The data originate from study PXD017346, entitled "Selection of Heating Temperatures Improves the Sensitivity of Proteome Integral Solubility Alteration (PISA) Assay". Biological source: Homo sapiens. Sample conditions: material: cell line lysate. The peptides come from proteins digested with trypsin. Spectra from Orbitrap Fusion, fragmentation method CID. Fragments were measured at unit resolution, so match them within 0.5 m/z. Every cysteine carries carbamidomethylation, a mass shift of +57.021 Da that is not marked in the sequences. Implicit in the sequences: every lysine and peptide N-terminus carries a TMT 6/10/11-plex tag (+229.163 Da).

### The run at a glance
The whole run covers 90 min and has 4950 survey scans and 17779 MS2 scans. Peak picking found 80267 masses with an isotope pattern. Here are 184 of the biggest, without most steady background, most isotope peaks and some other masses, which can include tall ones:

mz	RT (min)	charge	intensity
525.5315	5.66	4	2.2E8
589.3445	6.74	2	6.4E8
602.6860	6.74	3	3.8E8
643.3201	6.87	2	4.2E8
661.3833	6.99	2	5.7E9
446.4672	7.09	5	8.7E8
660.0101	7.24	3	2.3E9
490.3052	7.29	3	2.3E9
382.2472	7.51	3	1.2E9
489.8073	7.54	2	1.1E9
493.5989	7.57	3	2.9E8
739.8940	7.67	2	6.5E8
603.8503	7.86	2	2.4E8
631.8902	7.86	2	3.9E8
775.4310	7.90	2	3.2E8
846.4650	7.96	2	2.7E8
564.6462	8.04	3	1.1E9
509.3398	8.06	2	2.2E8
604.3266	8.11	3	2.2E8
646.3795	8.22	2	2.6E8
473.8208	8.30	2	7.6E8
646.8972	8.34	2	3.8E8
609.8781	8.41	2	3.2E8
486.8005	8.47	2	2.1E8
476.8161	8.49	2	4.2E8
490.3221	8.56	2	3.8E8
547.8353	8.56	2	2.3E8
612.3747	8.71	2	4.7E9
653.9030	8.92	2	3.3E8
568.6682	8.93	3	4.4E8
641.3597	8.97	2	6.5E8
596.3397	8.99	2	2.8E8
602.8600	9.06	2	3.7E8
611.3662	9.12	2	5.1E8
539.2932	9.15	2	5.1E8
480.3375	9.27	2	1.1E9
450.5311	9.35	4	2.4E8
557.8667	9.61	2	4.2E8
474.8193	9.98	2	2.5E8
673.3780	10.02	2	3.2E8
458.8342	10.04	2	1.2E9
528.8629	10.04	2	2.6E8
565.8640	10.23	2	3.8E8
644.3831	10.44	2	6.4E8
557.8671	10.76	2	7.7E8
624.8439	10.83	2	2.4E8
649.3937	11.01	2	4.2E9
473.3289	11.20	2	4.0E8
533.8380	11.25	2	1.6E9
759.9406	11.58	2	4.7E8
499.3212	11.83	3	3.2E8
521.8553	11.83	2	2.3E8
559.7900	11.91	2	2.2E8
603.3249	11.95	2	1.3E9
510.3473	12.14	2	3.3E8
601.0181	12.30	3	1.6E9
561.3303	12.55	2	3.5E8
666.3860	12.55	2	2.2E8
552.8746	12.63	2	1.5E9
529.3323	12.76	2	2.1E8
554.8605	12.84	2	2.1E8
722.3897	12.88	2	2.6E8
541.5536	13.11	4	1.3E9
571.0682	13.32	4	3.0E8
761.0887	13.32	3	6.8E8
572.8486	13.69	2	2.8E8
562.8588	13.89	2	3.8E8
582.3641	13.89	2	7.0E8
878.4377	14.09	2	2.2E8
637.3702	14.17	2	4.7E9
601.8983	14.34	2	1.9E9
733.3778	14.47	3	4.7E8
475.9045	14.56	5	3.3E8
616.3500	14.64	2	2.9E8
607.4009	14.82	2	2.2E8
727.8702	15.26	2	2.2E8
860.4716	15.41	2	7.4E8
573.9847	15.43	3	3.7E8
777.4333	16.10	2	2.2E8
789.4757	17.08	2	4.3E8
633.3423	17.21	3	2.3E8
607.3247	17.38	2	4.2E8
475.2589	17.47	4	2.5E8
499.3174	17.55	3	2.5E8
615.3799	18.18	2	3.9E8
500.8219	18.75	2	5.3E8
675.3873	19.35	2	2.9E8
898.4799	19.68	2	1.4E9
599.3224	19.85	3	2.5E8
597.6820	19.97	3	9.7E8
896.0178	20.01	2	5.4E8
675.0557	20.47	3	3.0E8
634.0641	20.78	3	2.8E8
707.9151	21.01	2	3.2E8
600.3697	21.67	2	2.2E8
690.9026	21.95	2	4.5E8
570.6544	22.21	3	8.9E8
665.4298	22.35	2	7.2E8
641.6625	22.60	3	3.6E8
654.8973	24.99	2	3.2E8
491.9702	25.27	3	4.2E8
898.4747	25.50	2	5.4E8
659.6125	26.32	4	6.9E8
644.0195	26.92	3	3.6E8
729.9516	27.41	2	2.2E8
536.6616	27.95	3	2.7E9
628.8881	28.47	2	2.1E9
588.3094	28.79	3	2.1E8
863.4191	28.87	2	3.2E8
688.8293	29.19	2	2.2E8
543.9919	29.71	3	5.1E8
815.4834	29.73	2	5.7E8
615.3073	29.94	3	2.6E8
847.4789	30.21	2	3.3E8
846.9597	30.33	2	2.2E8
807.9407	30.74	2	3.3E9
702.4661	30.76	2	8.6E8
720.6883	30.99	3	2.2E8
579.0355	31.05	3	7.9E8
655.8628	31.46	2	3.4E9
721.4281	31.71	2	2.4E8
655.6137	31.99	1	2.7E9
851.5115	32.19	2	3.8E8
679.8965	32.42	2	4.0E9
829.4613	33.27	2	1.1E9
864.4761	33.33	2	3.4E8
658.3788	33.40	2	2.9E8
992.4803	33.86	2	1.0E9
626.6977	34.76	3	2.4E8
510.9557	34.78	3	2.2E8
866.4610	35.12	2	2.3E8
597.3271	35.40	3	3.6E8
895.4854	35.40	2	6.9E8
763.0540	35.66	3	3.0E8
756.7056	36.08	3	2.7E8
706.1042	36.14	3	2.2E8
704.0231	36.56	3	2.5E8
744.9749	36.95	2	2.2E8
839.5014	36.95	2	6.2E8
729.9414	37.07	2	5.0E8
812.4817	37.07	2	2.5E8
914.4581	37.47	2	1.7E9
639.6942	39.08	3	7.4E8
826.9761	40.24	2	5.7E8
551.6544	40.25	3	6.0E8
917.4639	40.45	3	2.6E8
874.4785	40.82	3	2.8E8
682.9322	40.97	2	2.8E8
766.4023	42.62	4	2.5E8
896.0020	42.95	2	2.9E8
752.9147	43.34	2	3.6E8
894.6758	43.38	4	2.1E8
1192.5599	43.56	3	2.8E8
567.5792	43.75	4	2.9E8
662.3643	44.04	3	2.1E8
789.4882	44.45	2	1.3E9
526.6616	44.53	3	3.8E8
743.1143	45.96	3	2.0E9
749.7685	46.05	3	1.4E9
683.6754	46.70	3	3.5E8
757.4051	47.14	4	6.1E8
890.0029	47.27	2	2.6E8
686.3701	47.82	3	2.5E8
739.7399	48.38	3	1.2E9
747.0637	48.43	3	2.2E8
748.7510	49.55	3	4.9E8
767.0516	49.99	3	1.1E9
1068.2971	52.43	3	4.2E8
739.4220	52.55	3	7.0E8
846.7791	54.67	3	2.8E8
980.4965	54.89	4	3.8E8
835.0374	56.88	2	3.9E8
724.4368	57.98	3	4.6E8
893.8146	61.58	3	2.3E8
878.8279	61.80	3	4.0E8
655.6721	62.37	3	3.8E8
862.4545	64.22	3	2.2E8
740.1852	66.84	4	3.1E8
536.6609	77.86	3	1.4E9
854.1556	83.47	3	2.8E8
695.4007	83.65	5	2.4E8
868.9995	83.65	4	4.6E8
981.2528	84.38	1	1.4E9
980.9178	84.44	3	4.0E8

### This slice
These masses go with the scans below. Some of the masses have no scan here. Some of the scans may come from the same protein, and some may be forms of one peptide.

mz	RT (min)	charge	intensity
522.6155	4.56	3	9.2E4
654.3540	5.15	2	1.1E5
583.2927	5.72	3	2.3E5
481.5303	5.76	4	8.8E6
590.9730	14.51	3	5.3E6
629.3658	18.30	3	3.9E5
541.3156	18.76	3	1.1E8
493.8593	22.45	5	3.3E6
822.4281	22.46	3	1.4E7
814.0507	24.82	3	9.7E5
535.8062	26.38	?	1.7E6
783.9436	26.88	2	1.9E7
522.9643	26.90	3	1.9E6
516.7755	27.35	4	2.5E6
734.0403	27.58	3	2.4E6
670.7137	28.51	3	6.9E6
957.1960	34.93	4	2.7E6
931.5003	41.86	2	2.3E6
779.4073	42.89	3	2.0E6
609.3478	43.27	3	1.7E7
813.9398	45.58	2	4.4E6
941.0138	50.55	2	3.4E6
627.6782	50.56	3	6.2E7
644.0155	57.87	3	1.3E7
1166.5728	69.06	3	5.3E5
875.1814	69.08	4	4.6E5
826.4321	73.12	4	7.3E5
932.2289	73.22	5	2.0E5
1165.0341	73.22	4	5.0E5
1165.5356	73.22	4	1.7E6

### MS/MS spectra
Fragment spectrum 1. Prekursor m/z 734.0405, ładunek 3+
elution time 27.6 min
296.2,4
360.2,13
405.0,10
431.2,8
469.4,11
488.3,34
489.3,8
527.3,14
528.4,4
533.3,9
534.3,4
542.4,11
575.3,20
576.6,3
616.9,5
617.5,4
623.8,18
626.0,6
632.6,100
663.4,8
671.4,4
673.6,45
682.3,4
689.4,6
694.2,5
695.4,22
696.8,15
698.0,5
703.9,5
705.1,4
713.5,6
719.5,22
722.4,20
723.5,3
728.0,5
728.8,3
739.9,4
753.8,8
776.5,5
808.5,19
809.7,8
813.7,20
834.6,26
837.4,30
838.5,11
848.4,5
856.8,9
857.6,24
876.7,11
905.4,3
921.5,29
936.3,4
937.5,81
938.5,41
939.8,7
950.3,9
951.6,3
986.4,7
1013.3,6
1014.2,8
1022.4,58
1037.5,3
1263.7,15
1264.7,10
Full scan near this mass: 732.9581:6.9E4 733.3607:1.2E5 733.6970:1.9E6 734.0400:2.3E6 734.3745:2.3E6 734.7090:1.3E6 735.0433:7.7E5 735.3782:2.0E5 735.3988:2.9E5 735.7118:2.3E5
Putative IDs:
1. APEPALEPESLDFSGAGQR: almost certain, 99%
Matched peaks: 360.2 [y3], 405.0 [b6^2], 431.2 [y4], 469.4 [b7^2], 488.3 [y5], 489.3 [y5+i], 527.3 [b3], 528.4 [b3+i], 575.3 [y6], 616.9 [b10-H2O^2], 623.8 [y12-NH3^2 or y12-H2O^2], 626.0 [b10^2], 632.6 [y12^2], 673.6 [b11-H2O^2], 682.3 [b11^2], 695.4 [b5], 696.8 [y13^2], 722.4 [y7], 723.5 [y7+i], 739.9 [b12^2], 753.8 [y14^2], 808.5 [b6], 809.7 [b6+i], 813.7 [b13^2], 837.4 [y8], 838.5 [y8+i], 856.8 [b14^2], 876.7 [b15-H2O^2], 937.5 [b7], 938.5 [b7+i], 950.3 [y18^2 or y9], 1037.5 [y10], 1263.7 [y12], 1264.7 [y12+i]

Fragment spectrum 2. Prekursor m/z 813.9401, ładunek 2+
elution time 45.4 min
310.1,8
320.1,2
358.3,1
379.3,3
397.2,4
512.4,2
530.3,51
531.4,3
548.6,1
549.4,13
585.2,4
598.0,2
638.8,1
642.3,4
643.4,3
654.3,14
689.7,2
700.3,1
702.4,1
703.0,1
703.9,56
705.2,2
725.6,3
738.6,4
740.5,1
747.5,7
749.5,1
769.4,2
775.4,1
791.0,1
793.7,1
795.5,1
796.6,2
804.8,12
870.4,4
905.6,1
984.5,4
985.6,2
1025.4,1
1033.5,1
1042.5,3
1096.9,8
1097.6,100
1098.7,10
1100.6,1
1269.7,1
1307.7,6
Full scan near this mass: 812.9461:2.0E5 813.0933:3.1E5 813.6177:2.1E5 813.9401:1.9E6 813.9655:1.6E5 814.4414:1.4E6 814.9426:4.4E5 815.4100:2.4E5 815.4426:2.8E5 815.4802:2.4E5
Putative IDs: no reliable match

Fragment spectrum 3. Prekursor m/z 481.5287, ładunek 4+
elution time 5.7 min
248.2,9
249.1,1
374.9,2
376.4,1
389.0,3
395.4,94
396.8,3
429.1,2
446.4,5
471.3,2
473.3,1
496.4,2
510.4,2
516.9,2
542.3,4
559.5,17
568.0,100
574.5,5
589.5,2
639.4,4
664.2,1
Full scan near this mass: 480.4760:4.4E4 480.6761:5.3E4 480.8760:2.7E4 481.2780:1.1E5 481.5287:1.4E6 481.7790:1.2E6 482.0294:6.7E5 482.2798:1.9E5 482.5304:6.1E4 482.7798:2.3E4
Putative IDs:
1. SDKNQQGFSPK: highly likely, 90%
Matched peaks: 395.4 [b3^2], 542.3 [y3-H2O], 568.0 [y8^2]

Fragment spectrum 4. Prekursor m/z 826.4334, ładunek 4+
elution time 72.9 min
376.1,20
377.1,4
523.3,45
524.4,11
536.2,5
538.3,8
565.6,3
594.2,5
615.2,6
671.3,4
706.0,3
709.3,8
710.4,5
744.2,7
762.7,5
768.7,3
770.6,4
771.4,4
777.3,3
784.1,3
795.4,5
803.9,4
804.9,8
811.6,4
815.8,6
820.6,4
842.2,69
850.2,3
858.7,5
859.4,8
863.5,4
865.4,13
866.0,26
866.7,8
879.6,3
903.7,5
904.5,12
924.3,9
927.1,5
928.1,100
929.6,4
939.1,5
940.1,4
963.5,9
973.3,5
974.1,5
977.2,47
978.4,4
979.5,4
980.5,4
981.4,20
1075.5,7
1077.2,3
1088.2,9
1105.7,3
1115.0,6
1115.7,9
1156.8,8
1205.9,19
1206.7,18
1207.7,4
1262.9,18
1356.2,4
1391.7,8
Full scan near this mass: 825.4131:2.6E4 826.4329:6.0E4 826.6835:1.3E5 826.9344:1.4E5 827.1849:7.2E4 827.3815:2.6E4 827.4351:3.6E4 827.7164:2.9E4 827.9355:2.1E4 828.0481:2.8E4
Putative IDs:
1. QLLDCDTPSVDLEMIDVHVLADAFK: almost certain, 99%
Matched peaks: 376.1 [y1], 377.1 [y1+i], 523.3 [y2], 524.4 [y2+i], 709.3 [y4], 859.4 [b5], 924.3 [b14^2], 1075.5 [b7], 1205.9 [b19^2]

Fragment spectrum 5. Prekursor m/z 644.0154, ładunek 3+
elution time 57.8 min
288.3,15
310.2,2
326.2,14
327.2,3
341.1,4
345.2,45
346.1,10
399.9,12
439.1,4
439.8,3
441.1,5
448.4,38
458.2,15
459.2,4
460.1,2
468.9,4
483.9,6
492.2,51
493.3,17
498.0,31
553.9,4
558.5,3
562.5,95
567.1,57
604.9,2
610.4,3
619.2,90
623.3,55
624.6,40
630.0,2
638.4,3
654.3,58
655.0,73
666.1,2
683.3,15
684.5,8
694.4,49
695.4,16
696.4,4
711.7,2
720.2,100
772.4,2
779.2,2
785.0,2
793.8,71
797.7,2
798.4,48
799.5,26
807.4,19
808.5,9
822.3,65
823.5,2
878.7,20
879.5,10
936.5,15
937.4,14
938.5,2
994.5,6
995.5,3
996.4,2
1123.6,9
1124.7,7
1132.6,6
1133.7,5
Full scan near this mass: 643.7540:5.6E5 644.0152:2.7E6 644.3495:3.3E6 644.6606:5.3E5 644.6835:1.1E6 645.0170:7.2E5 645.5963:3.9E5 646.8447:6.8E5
Putative IDs:
1. DLPQDPVELAMFGLR: almost certain, 99%
Matched peaks: 288.3 [y2], 345.2 [y3 or b1], 399.9 [b5^2], 458.2 [b2], 459.2 [b2+i], 468.9 [y8^2], 492.2 [y4], 493.3 [y4+i], 498.0 [b7^2], 562.5 [b8^2], 567.1 [y10^2], 619.2 [b9^2], 623.3 [y5], 624.6 [y11^2], 654.3 [b10^2], 683.3 [b4], 684.5 [b4+i], 694.4 [y6], 695.4 [y6+i], 720.2 [b11^2], 793.8 [y14^2 or b12^2], 798.4 [b5], 799.5 [b5+i], 807.4 [y7], 808.5 [y7+i], 822.3 [b13^2], 878.7 [b14^2], 936.5 [y8], 994.5 [b7], 995.5 [b7+i], 1123.6 [b8], 1124.7 [b8+i], 1132.6 [y10]

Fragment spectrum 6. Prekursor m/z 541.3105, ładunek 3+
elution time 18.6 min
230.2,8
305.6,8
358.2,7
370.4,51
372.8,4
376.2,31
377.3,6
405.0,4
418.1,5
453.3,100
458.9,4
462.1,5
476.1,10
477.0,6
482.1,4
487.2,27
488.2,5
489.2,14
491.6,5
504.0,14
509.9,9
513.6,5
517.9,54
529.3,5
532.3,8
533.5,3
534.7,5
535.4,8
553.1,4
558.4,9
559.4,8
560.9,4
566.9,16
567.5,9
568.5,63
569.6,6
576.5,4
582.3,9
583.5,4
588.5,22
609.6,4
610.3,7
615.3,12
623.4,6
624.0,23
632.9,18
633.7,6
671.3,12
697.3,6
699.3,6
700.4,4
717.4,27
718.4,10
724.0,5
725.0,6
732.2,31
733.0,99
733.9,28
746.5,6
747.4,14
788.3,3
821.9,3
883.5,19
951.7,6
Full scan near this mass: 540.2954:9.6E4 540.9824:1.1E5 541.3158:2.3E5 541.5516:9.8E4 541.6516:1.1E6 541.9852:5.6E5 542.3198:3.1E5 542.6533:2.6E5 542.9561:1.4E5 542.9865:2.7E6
Putative IDs: none found

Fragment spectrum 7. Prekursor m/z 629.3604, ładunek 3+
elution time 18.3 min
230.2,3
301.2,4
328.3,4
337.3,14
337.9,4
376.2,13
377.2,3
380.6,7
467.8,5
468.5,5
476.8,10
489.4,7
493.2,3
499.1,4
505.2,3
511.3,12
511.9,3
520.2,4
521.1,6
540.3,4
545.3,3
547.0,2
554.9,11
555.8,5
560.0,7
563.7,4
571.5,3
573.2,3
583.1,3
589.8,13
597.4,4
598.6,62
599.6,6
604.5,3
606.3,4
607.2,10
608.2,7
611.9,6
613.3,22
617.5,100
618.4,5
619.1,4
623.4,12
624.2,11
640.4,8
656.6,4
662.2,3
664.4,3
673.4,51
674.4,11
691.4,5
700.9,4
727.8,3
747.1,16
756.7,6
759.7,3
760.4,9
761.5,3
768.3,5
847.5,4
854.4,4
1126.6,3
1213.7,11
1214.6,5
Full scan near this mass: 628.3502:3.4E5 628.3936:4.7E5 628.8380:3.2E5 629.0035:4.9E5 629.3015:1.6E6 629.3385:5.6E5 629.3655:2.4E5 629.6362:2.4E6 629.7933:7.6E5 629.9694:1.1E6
Putative IDs:
1. APELPNTSSSPSLK: almost certain, 99%
Matched peaks: 301.2 [b1], 337.3 [y4^2], 376.2 [y1], 377.2 [y1+i], 476.8 [b7^2], 489.4 [y2], 511.3 [b8-H2O^2], 554.9 [b9-H2O^2], 598.6 [b10-H2O^2], 607.2 [b10^2], 623.4 [precursor-H2O^3], 624.2 [y10^2], 640.4 [b4], 673.4 [y4], 674.4 [y4+i], 747.1 [b13-H2O^2], 760.4 [y5], 761.5 [y5+i], 847.5 [y6], 1126.6 [b9], 1213.7 [b10], 1214.6 [b10+i]

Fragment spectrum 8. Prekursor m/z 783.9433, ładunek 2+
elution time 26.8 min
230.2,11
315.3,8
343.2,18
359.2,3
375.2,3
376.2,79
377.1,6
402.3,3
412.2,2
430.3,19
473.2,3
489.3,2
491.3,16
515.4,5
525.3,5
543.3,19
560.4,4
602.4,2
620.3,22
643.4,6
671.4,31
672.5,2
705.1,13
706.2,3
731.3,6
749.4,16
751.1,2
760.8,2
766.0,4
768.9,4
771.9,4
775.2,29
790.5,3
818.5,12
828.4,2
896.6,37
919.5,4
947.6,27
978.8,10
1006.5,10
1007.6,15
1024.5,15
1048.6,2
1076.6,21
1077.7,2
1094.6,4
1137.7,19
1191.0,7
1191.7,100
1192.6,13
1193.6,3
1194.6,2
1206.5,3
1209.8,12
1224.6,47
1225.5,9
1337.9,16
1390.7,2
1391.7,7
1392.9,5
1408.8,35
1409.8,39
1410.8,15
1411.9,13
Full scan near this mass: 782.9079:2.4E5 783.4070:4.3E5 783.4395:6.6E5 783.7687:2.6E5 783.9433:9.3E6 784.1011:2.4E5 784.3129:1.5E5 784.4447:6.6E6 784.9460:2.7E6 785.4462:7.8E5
Putative IDs:
1. LSLQFEEDK: almost certain, 99%
Matched peaks: 315.3 [a1], 343.2 [b1], 359.2 [y1-NH3], 375.2 [y4^2], 376.2 [y1], 377.1 [y1+i], 402.3 [a2], 412.2 [b2-H2O], 430.3 [b2], 473.2 [y2-H2O], 491.3 [y2], 515.4 [a3], 525.3 [b3-H2O], 543.3 [b3], 602.4 [y3-H2O], 620.3 [y3], 643.4 [a4], 671.4 [b4], 672.5 [b4+i], 749.4 [y4], 775.2 [precursor-H2O^2], 790.5 [a5], 818.5 [b5], 896.6 [y5], 919.5 [a6], 947.6 [b6], 1006.5 [y6-H2O], 1024.5 [y6], 1048.6 [a7], 1076.6 [b7], 1077.7 [b7+i], 1137.7 [y7], 1191.7 [b8], 1192.6 [b8+i], 1206.5 [y8-H2O], 1224.6 [y8], 1225.5 [y8+i]

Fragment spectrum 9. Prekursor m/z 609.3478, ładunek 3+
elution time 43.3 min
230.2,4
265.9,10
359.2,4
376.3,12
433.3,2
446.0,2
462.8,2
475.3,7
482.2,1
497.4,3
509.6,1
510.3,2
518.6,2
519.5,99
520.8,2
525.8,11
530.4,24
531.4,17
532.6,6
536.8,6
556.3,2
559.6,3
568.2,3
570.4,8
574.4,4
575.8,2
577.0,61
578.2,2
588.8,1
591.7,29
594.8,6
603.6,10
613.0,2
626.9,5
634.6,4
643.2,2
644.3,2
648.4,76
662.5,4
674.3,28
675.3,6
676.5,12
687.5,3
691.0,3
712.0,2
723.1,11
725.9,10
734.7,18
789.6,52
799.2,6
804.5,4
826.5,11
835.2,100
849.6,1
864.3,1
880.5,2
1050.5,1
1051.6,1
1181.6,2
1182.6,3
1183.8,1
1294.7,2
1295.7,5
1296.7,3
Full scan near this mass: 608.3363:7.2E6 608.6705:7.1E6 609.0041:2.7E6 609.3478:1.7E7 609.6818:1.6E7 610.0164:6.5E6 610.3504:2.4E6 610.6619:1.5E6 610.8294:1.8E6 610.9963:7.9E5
Putative IDs: unassigned

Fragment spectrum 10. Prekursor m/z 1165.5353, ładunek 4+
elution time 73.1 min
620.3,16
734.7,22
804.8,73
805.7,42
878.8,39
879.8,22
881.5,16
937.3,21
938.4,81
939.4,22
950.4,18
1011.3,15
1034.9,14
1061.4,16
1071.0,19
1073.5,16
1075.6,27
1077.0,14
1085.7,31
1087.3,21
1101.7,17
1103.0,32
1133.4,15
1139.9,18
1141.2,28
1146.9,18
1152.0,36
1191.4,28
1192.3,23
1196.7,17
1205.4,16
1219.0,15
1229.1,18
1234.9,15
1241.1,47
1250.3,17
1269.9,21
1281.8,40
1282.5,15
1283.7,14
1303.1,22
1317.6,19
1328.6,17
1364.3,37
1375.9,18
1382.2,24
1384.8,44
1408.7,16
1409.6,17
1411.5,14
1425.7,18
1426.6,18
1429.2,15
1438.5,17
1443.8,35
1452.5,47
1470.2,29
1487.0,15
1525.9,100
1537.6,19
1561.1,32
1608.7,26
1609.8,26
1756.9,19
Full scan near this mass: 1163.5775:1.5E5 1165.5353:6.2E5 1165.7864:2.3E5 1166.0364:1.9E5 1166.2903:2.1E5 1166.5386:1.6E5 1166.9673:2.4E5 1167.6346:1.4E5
Putative IDs:
1. ETGFSQDSSLQQAFSDYQMQQMTSNFIDQFGFNDEK at M+2: about even, 55%
2. ETGFSQDSSLQQAFSDYQMQQMTSN[+0.9840]FIDQFGFNDEK at M+1: less likely, 10%
3. ETGFSQDSSLQQAFSDYQMQ[+0.9840]QMTSNFIDQFGFNDEK at M+1: less likely, 5%
4. something else: less likely, 30%
Deamidation and a 13C precursor both add about 1 Da.
Matched peaks for the first candidate: 620.3 [y3], 734.7 [y4], 881.5 [y5], 938.4 [y6], 939.4 [y6+i], 1075.6 [y16^2], 1085.7 [y7], 1139.9 [y17^2], 1205.4 [y18^2], 1281.8 [b10], 1328.6 [y9], 1425.7 [b23-H2O^2], 1561.1 [y24^2], 1608.7 [b26^2 or b13]

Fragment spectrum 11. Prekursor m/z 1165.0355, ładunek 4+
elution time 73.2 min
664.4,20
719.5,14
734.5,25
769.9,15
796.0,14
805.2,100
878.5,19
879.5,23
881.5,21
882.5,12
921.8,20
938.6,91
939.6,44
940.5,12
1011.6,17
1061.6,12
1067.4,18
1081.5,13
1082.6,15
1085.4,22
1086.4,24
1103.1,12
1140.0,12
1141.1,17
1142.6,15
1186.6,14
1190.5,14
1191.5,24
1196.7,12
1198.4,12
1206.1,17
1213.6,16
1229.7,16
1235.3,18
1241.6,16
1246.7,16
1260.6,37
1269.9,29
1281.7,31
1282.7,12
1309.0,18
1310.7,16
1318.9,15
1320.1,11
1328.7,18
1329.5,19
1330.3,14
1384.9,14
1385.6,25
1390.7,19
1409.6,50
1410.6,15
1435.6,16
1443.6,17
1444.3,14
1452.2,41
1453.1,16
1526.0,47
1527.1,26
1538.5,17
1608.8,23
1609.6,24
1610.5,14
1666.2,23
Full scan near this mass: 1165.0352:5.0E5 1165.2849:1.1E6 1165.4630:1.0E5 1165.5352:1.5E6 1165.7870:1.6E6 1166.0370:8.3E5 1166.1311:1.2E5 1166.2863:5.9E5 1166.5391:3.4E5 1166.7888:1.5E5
Putative IDs:
1. ETGFSQDSSLQQAFSDYQMQQMTSNFIDQFGFNDEK: highly likely, 90%
Matched peaks: 664.4 [b4], 734.5 [y4], 805.2 [b13^2], 879.5 [b6], 881.5 [y5], 882.5 [y5+i], 938.6 [y6], 939.6 [y6+i], 1011.6 [y15^2], 1081.5 [b8], 1190.5 [b19^2], 1213.6 [y8], 1281.7 [b10], 1282.7 [b10+i], 1310.7 [y9-H2O], 1318.9 [b21^2], 1328.7 [y9], 1329.5 [y9+i], 1409.6 [b11], 1410.6 [b11+i], 1608.8 [b13], 1609.6 [b13+i]

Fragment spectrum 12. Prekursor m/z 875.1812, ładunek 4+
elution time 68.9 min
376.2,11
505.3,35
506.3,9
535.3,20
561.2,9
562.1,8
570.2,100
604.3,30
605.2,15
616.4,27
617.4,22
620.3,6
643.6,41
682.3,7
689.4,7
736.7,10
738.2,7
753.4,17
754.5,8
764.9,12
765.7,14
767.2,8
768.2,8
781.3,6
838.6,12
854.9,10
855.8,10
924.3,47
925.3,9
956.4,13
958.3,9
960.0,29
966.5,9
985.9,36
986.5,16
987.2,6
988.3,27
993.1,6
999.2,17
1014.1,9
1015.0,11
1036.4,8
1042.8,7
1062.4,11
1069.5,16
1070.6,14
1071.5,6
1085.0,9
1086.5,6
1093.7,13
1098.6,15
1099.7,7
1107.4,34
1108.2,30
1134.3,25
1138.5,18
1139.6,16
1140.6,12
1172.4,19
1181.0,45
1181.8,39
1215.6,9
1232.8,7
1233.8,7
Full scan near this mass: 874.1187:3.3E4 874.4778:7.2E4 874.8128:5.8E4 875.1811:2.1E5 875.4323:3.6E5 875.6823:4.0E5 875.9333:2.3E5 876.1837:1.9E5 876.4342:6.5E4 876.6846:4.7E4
Putative IDs:
1. TVGEPGWLYGSFQGNFGWFPCNYVEK: almost certain, 99%
Matched peaks: 376.2 [y1], 505.3 [y2], 506.3 [y2+i], 604.3 [y3], 605.2 [y3+i], 616.4 [b4], 643.6 [y8^2], 764.9 [y10^2], 854.9 [b14^2], 924.3 [y13^2], 956.4 [b7], 985.9 [b16^2], 1014.1 [b17^2], 1069.5 [b8], 1107.4 [b18^2], 1138.5 [y7], 1139.6 [y7+i], 1181.0 [b19^2], 1232.8 [b9]

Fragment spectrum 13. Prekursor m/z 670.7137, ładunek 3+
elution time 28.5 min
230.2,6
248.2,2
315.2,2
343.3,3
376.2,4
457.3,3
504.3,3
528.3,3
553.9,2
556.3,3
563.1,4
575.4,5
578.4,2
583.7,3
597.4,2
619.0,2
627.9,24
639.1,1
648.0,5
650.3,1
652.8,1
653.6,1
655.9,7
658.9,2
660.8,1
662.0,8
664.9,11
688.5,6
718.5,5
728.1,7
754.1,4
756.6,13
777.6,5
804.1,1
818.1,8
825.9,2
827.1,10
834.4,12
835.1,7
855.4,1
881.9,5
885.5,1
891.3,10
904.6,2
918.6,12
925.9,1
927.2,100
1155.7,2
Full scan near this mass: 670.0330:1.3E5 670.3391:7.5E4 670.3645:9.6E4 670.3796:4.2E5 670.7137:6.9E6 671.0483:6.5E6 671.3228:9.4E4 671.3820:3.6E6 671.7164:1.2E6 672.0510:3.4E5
Putative IDs:
1. LNVAEVTQSEIAQK with a sodium ion in place of a proton (+21.982 Da); the site is not settled: highly likely, 90%
Matched peaks: 343.3 [b1], 376.2 [y1], 457.3 [b2], 504.3 [y2], 556.3 [b3], 575.4 [y3], 578.4 [y8^2], 619.0 [y9-H2O^2], 627.9 [y9^2], 662.0 [b10^2], 664.9 [precursor-H2O^3], 688.5 [y4], 718.5 [b11^2], 728.1 [y11^2], 754.1 [b12^2], 756.6 [b5], 777.6 [y12^2], 818.1 [b13^2], 834.4 [y13^2], 1155.7 [y8]

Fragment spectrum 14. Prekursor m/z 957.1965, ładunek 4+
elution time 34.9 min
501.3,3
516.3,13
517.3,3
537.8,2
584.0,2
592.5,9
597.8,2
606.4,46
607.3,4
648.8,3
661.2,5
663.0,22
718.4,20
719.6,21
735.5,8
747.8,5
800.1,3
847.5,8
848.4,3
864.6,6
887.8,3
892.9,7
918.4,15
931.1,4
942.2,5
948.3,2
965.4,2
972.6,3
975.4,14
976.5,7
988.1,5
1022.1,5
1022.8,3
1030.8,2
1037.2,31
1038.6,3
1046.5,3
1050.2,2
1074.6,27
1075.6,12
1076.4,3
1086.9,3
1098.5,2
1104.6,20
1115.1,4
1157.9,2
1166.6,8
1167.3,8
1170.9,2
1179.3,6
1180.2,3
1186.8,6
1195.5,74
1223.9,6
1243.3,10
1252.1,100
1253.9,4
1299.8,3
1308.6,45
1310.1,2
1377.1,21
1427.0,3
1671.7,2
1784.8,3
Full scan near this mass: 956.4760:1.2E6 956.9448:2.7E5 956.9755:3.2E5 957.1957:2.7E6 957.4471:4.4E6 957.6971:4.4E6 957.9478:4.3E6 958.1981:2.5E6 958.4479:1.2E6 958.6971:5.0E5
Putative IDs:
1. SALCGEQVHILGCEVSEEEFREGFDSDINNR: almost certain, 99%
Matched peaks: 501.3 [b3], 516.3 [y4], 517.3 [y4+i], 606.4 [b9^2], 661.2 [b4], 663.0 [b10^2], 718.4 [y6 or b5], 719.6 [b11^2], 735.5 [y12^2], 800.1 [y13^2], 847.5 [b6], 848.4 [b6+i], 918.4 [y23^3], 942.2 [b15^2], 972.6 [y16^2], 975.4 [b7], 1022.1 [y17^2], 1037.2 [y26^3 or b25^3], 1074.6 [b8], 1075.6 [b8+i], 1104.6 [b27^3], 1166.6 [y10 or y19^2], 1195.5 [y20^2], 1308.6 [y22^2]

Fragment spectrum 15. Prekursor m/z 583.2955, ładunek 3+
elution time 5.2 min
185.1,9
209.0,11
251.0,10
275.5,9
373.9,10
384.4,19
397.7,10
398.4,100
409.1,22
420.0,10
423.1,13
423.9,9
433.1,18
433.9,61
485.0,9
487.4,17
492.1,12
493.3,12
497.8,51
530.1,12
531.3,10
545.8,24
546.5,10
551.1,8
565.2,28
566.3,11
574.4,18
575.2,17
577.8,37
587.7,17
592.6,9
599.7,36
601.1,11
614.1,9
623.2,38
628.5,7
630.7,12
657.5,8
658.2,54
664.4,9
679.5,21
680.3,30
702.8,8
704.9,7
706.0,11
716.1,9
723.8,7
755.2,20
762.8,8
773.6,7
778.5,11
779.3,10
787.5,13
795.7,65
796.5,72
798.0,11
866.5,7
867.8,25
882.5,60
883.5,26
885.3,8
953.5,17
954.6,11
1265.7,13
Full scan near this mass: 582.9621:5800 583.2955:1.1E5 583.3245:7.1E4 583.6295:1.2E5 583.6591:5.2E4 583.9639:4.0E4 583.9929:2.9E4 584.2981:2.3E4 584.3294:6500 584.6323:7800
Putative IDs:
1. DGGAQHAQYVGPYR: almost certain, 99%
Matched peaks: 398.4 [b6^2], 433.9 [b7^2], 492.1 [y4], 497.8 [b8^2], 545.8 [y9^2], 574.4 [y5-NH3], 577.8 [precursor-H2O^3], 657.5 [b11^2], 658.2 [b5], 702.8 [y13^2], 706.0 [b12^2], 778.5 [b13-H2O^2 or b6-NH3], 787.5 [b13^2], 795.7 [b6], 866.5 [b7], 882.5 [y7], 883.5 [y7+i], 953.5 [y8], 954.6 [y8+i]

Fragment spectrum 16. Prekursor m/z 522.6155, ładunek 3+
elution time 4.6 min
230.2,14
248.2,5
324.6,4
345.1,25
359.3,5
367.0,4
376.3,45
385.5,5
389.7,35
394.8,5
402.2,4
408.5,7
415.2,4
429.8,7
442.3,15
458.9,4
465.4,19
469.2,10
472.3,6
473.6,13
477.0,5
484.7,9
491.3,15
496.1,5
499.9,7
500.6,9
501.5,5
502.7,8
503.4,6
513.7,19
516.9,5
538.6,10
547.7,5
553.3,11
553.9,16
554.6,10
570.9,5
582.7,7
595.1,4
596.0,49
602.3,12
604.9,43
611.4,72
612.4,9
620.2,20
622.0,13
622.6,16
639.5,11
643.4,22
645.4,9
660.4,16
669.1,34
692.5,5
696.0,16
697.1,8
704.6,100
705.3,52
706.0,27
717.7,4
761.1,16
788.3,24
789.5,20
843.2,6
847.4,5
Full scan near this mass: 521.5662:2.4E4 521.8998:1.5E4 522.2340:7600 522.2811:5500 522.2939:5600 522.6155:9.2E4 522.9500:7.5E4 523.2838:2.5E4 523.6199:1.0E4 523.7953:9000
Putative IDs:
1. DGGYRPAEDK: almost certain, 99%
Matched peaks: 345.1 [b1], 376.3 [y1], 389.7 [b5^2], 394.8 [y5^2], 473.6 [b7^2], 491.3 [y2], 582.7 [y8^2], 596.0 [b9^2], 602.3 [y9-H2O^2 or y3-H2O], 611.4 [y9^2], 620.2 [y3], 788.3 [y5]

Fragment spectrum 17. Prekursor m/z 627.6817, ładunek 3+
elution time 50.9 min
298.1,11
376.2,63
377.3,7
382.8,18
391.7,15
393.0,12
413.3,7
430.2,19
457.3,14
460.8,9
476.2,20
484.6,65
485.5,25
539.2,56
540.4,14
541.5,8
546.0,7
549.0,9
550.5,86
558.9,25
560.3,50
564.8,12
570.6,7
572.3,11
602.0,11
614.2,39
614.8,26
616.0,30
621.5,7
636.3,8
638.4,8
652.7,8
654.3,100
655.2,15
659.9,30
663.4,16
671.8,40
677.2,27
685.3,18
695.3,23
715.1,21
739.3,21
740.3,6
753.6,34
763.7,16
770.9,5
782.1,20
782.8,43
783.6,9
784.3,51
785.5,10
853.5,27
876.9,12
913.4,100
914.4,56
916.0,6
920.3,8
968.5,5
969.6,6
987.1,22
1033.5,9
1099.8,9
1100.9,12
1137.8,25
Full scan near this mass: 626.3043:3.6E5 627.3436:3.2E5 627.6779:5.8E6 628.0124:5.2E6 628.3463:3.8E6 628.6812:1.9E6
Putative IDs:
1. VGWLVEWQDYK: almost certain, 99%
Matched peaks: 376.2 [y1], 377.3 [y1+i], 391.7 [y4^2], 393.0 [b5^2], 457.3 [b6^2], 484.6 [y5^2], 539.2 [y2], 540.4 [y2+i], 549.0 [y6^2], 550.5 [b7^2], 572.3 [b3], 614.2 [b8^2], 636.3 [y3-H2O], 654.3 [y3], 671.8 [b9^2], 685.3 [b4], 753.6 [b10^2], 782.1 [y4], 784.3 [b5], 913.4 [b6], 914.4 [b6+i], 968.5 [y5]

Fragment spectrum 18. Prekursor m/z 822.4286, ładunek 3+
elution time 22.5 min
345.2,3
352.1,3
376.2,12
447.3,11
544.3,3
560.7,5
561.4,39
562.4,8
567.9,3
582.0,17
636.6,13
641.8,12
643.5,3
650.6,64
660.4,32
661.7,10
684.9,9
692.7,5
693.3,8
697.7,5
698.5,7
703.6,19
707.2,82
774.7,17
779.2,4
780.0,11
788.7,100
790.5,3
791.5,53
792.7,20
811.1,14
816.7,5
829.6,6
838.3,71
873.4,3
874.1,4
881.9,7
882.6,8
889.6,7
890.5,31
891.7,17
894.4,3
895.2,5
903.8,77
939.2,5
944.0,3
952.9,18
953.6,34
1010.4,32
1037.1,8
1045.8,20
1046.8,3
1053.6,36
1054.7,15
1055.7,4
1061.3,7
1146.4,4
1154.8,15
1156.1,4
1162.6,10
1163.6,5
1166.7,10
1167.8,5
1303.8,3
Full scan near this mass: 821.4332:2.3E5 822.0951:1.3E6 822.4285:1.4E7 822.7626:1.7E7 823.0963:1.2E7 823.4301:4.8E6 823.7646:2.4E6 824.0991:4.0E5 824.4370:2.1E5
Putative IDs:
1. DRSDCLGEHLYVMVNAK: almost certain, 99%
Matched peaks: 345.2 [b1], 376.2 [y1], 447.3 [y2], 544.3 [y3-NH3], 561.4 [y3], 562.4 [y3+i], 582.0 [b8^2], 650.6 [b9^2], 660.4 [y4], 707.2 [b10^2], 788.7 [b11^2], 791.5 [y5], 792.7 [y5+i], 838.3 [b12^2], 890.5 [y6], 891.7 [y6+i], 903.8 [b13^2], 944.0 [b14-H2O^2], 952.9 [b14^2], 1010.4 [b15^2], 1045.8 [b16^2], 1053.6 [y7], 1054.7 [y7+i], 1061.3 [y16^2], 1162.6 [b8], 1163.6 [b8+i], 1166.7 [y8], 1167.8 [y8+i], 1303.8 [y9]

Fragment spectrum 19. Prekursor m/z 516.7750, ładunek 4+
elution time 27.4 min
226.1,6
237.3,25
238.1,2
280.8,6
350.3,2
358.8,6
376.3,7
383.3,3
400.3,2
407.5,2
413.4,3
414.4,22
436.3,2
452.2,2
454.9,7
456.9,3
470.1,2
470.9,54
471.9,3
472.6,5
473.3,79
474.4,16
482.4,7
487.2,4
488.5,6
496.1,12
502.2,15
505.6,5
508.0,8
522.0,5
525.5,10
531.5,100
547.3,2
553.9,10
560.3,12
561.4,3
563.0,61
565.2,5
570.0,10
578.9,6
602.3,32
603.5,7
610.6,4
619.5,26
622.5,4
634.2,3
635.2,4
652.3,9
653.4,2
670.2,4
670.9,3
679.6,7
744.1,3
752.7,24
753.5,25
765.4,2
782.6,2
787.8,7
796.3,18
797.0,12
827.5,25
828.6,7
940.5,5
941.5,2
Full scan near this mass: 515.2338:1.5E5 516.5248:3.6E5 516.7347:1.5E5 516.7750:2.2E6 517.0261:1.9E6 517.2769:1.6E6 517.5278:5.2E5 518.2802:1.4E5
Putative IDs:
1. WADPQISESNFSPK: almost certain, 99%
Matched peaks: 237.3 [y2^2], 376.3 [y1], 414.4 [b5^2], 470.9 [b6^2], 473.3 [y2], 474.4 [y2+i], 553.9 [y8-H2O^2], 560.3 [y3], 561.4 [y3+i], 563.0 [y8^2], 570.0 [b8-H2O^2], 578.9 [b8^2], 602.3 [b3], 619.5 [y9^2], 752.7 [b11^2], 796.3 [b12^2], 827.5 [b5], 828.6 [b5+i], 940.5 [b6], 941.5 [b6+i]

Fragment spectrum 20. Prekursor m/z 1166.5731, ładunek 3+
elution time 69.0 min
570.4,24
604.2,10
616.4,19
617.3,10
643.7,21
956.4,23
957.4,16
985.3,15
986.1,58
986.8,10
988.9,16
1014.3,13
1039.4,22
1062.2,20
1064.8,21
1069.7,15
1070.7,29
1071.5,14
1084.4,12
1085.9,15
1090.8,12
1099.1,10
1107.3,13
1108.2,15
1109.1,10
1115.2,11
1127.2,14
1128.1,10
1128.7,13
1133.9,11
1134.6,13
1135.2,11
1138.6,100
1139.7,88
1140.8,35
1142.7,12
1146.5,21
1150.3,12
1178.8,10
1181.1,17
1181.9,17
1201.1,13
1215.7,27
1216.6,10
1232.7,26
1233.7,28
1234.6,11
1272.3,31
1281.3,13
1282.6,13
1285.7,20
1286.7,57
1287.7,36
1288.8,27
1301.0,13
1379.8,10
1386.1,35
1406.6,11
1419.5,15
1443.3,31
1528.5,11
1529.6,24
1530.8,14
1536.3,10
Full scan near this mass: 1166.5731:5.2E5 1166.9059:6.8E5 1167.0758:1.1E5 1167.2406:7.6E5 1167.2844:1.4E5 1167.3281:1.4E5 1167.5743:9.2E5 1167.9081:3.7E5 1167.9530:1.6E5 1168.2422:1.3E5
Same neutral mass as scan 12, in a different charge state and at about the same time. Shared peaks include that scan's b4, b7, b8, b9, b17^2, b18^2, b19^2 and y7.
Putative IDs:
1. TVGEPGWLYGSFQGNFGWFPCNYVEK: highly likely, 90%
Matched peaks: 616.4 [b4], 956.4 [b7], 957.4 [b7+i], 1014.3 [b17^2], 1069.7 [b8], 1107.3 [b18^2], 1138.6 [y7], 1139.7 [y7+i], 1181.1 [b19^2], 1232.7 [b9], 1285.7 [y8]

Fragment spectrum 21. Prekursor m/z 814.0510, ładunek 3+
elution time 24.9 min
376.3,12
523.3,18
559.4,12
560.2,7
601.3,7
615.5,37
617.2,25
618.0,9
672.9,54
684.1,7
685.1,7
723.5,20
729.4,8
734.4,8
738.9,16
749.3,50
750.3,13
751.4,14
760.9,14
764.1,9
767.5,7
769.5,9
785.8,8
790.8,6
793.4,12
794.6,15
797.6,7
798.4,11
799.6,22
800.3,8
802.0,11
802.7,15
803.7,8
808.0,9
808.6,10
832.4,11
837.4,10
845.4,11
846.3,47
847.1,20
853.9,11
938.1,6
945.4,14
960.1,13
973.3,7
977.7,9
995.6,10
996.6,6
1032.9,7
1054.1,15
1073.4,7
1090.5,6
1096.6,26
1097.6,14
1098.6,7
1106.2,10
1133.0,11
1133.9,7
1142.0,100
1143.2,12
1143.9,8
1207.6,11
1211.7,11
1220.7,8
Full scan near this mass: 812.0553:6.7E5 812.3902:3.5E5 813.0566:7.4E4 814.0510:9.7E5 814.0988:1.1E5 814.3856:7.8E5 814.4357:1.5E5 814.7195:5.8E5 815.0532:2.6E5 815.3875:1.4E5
Putative IDs:
1. SQSTTFNPDDMSEPEFK, carrying a sodium ion in place of a proton (+21.982 Da) at an undetermined site: about even, 40%
2. something else: about even, 60%
Matched peaks: 376.3 [y1], 523.3 [y2], 615.5 [b9^2], 672.9 [b10^2], 723.5 [y10^2], 729.4 [b11-H2O^2], 734.4 [b5], 749.3 [y4], 750.3 [y4+i], 808.0 [precursor-H2O^3], 837.4 [b13-H2O^2], 846.3 [b13^2], 853.9 [y12^2], 995.6 [b7], 996.6 [b7+i], 1032.9 [b16^2], 1096.6 [y7], 1097.6 [y7+i], 1211.7 [y8]

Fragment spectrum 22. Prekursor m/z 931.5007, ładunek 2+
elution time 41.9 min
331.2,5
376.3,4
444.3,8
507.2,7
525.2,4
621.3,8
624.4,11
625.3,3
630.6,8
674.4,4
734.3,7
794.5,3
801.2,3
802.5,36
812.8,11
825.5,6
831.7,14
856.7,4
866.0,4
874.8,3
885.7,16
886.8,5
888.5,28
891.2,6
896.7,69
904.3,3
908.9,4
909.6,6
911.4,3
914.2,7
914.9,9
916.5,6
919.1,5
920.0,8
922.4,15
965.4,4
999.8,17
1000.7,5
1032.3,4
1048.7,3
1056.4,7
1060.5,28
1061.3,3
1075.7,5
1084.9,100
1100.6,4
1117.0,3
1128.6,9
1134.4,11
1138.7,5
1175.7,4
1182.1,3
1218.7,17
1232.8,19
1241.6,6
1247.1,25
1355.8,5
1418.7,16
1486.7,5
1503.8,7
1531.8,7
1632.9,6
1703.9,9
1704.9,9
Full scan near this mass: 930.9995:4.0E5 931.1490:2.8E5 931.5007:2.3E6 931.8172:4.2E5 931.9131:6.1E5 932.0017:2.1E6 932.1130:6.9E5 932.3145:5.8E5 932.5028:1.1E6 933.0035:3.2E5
Putative IDs:
1. TLWGDYYINMK: almost certain, 99%
Matched peaks: 331.2 [b1], 376.3 [y1], 444.3 [b2], 507.2 [y2], 621.3 [y3], 630.6 [b3], 734.3 [y4], 802.5 [b5], 922.4 [precursor-H2O^2], 965.4 [b6], 1060.5 [y6], 1061.3 [y6+i], 1100.6 [a7], 1128.6 [b7], 1175.7 [y7], 1232.8 [y8], 1241.6 [b8], 1355.8 [b9], 1418.7 [y9], 1486.7 [b10], 1531.8 [y10]

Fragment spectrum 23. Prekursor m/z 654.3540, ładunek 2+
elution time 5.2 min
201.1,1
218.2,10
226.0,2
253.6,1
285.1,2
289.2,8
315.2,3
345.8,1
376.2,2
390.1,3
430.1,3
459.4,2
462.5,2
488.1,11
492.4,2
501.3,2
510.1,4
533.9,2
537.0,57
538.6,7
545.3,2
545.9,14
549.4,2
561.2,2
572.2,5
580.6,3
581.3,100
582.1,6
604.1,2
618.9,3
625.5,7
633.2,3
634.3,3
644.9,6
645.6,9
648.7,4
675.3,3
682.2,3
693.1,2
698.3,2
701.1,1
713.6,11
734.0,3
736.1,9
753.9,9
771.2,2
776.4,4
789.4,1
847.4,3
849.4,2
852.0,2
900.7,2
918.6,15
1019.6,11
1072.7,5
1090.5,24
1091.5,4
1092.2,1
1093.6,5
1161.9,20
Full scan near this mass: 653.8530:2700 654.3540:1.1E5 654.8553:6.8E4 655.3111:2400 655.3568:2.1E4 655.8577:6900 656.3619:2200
Putative IDs:
1. TTAATTAATAAQ: almost certain, 99%
Matched peaks: 218.2 [y2], 289.2 [y3], 390.1 [y4], 633.2 [y7], 645.6 [precursor-H2O^2], 675.3 [b5], 776.4 [b6], 847.4 [b7], 918.6 [b8], 1019.6 [b9], 1072.7 [b10-H2O], 1090.5 [b10], 1091.5 [b10+i], 1161.9 [b11]

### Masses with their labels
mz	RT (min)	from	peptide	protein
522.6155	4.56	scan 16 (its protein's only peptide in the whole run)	DGGYRPAEDK	ZBED1 (rests on one peptide)
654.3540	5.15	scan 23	TTAATTAATAAQ	SRP14
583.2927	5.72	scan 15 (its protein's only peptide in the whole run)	DGGAQHAQYVGPYR	BRSK2 (rests on one peptide)
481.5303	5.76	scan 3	SDKNQQGFSPK	KIF15
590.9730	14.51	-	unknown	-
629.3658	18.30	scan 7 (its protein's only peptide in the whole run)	APELPNTSSSPSLK	SOX13 (rests on one peptide)
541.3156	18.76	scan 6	unknown	-
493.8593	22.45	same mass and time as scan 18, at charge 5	DRSDCLGEHLYVMVNAK	CLNS1A
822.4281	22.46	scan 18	DRSDCLGEHLYVMVNAK	CLNS1A
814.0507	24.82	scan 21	SQSTTFNPDDMSEPEFK with a sodium ion in place of a proton (+21.982 Da) (unlocalised) (only a guess)	PPFIBP1, if the peptide is right
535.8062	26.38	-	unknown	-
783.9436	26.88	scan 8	LSLQFEEDK	KIF15
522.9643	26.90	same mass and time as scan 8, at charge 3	LSLQFEEDK	KIF15
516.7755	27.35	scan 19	WADPQISESNFSPK	NUDT9
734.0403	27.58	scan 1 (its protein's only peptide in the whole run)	APEPALEPESLDFSGAGQR	NPW (rests on one peptide)
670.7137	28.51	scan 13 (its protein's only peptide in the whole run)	LNVAEVTQSEIAQK, carrying a sodium ion in place of a proton (+21.982 Da) at an undetermined site	PARVA (rests on one peptide)
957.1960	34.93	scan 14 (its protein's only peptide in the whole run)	SALCGEQVHILGCEVSEEEFREGFDSDINNR	ELP5 (rests on one peptide)
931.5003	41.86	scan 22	TLWGDYYINMK	EFL1
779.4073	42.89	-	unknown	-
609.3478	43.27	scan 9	unknown	-
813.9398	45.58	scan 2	unknown	-
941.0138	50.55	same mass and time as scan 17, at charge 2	VGWLVEWQDYK	NUDT9
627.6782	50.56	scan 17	VGWLVEWQDYK	NUDT9
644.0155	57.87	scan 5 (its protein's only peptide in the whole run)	DLPQDPVELAMFGLR	ECSIT (rests on one peptide)
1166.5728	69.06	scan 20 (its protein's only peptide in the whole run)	TVGEPGWLYGSFQGNFGWFPCNYVEK	ITSN2 (rests on one peptide)
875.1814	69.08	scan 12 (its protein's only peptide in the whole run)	TVGEPGWLYGSFQGNFGWFPCNYVEK	ITSN2 (rests on one peptide)
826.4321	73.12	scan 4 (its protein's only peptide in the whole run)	QLLDCDTPSVDLEMIDVHVLADAFK	PIK3R1 (rests on one peptide)
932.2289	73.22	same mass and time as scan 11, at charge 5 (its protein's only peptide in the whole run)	ETGFSQDSSLQQAFSDYQMQQMTSNFIDQFGFNDEK	PPP6R3 (rests on one peptide)
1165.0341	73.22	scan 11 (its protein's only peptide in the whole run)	ETGFSQDSSLQQAFSDYQMQQMTSNFIDQFGFNDEK	PPP6R3 (rests on one peptide)
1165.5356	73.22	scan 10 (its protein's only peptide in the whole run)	ETGFSQDSSLQQAFSDYQMQQMTSNFIDQFGFNDEK at M+2 (uncertain)	PPP6R3, if the peptide is right (rests on one peptide)

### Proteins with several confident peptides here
- Scans 3 and 8: 2 peptides of Kinesin-like protein KIF15 (KIF15, Q9NS87). These scans cover residues 560-570 and 916-924 of its 1388 residues.
- Scans 17 and 19: 2 peptides of ADP-ribose pyrophosphatase, mitochondrial (NUDT9, Q9BW91). These scans cover residues 85-95 and 110-123 of its 350 residues.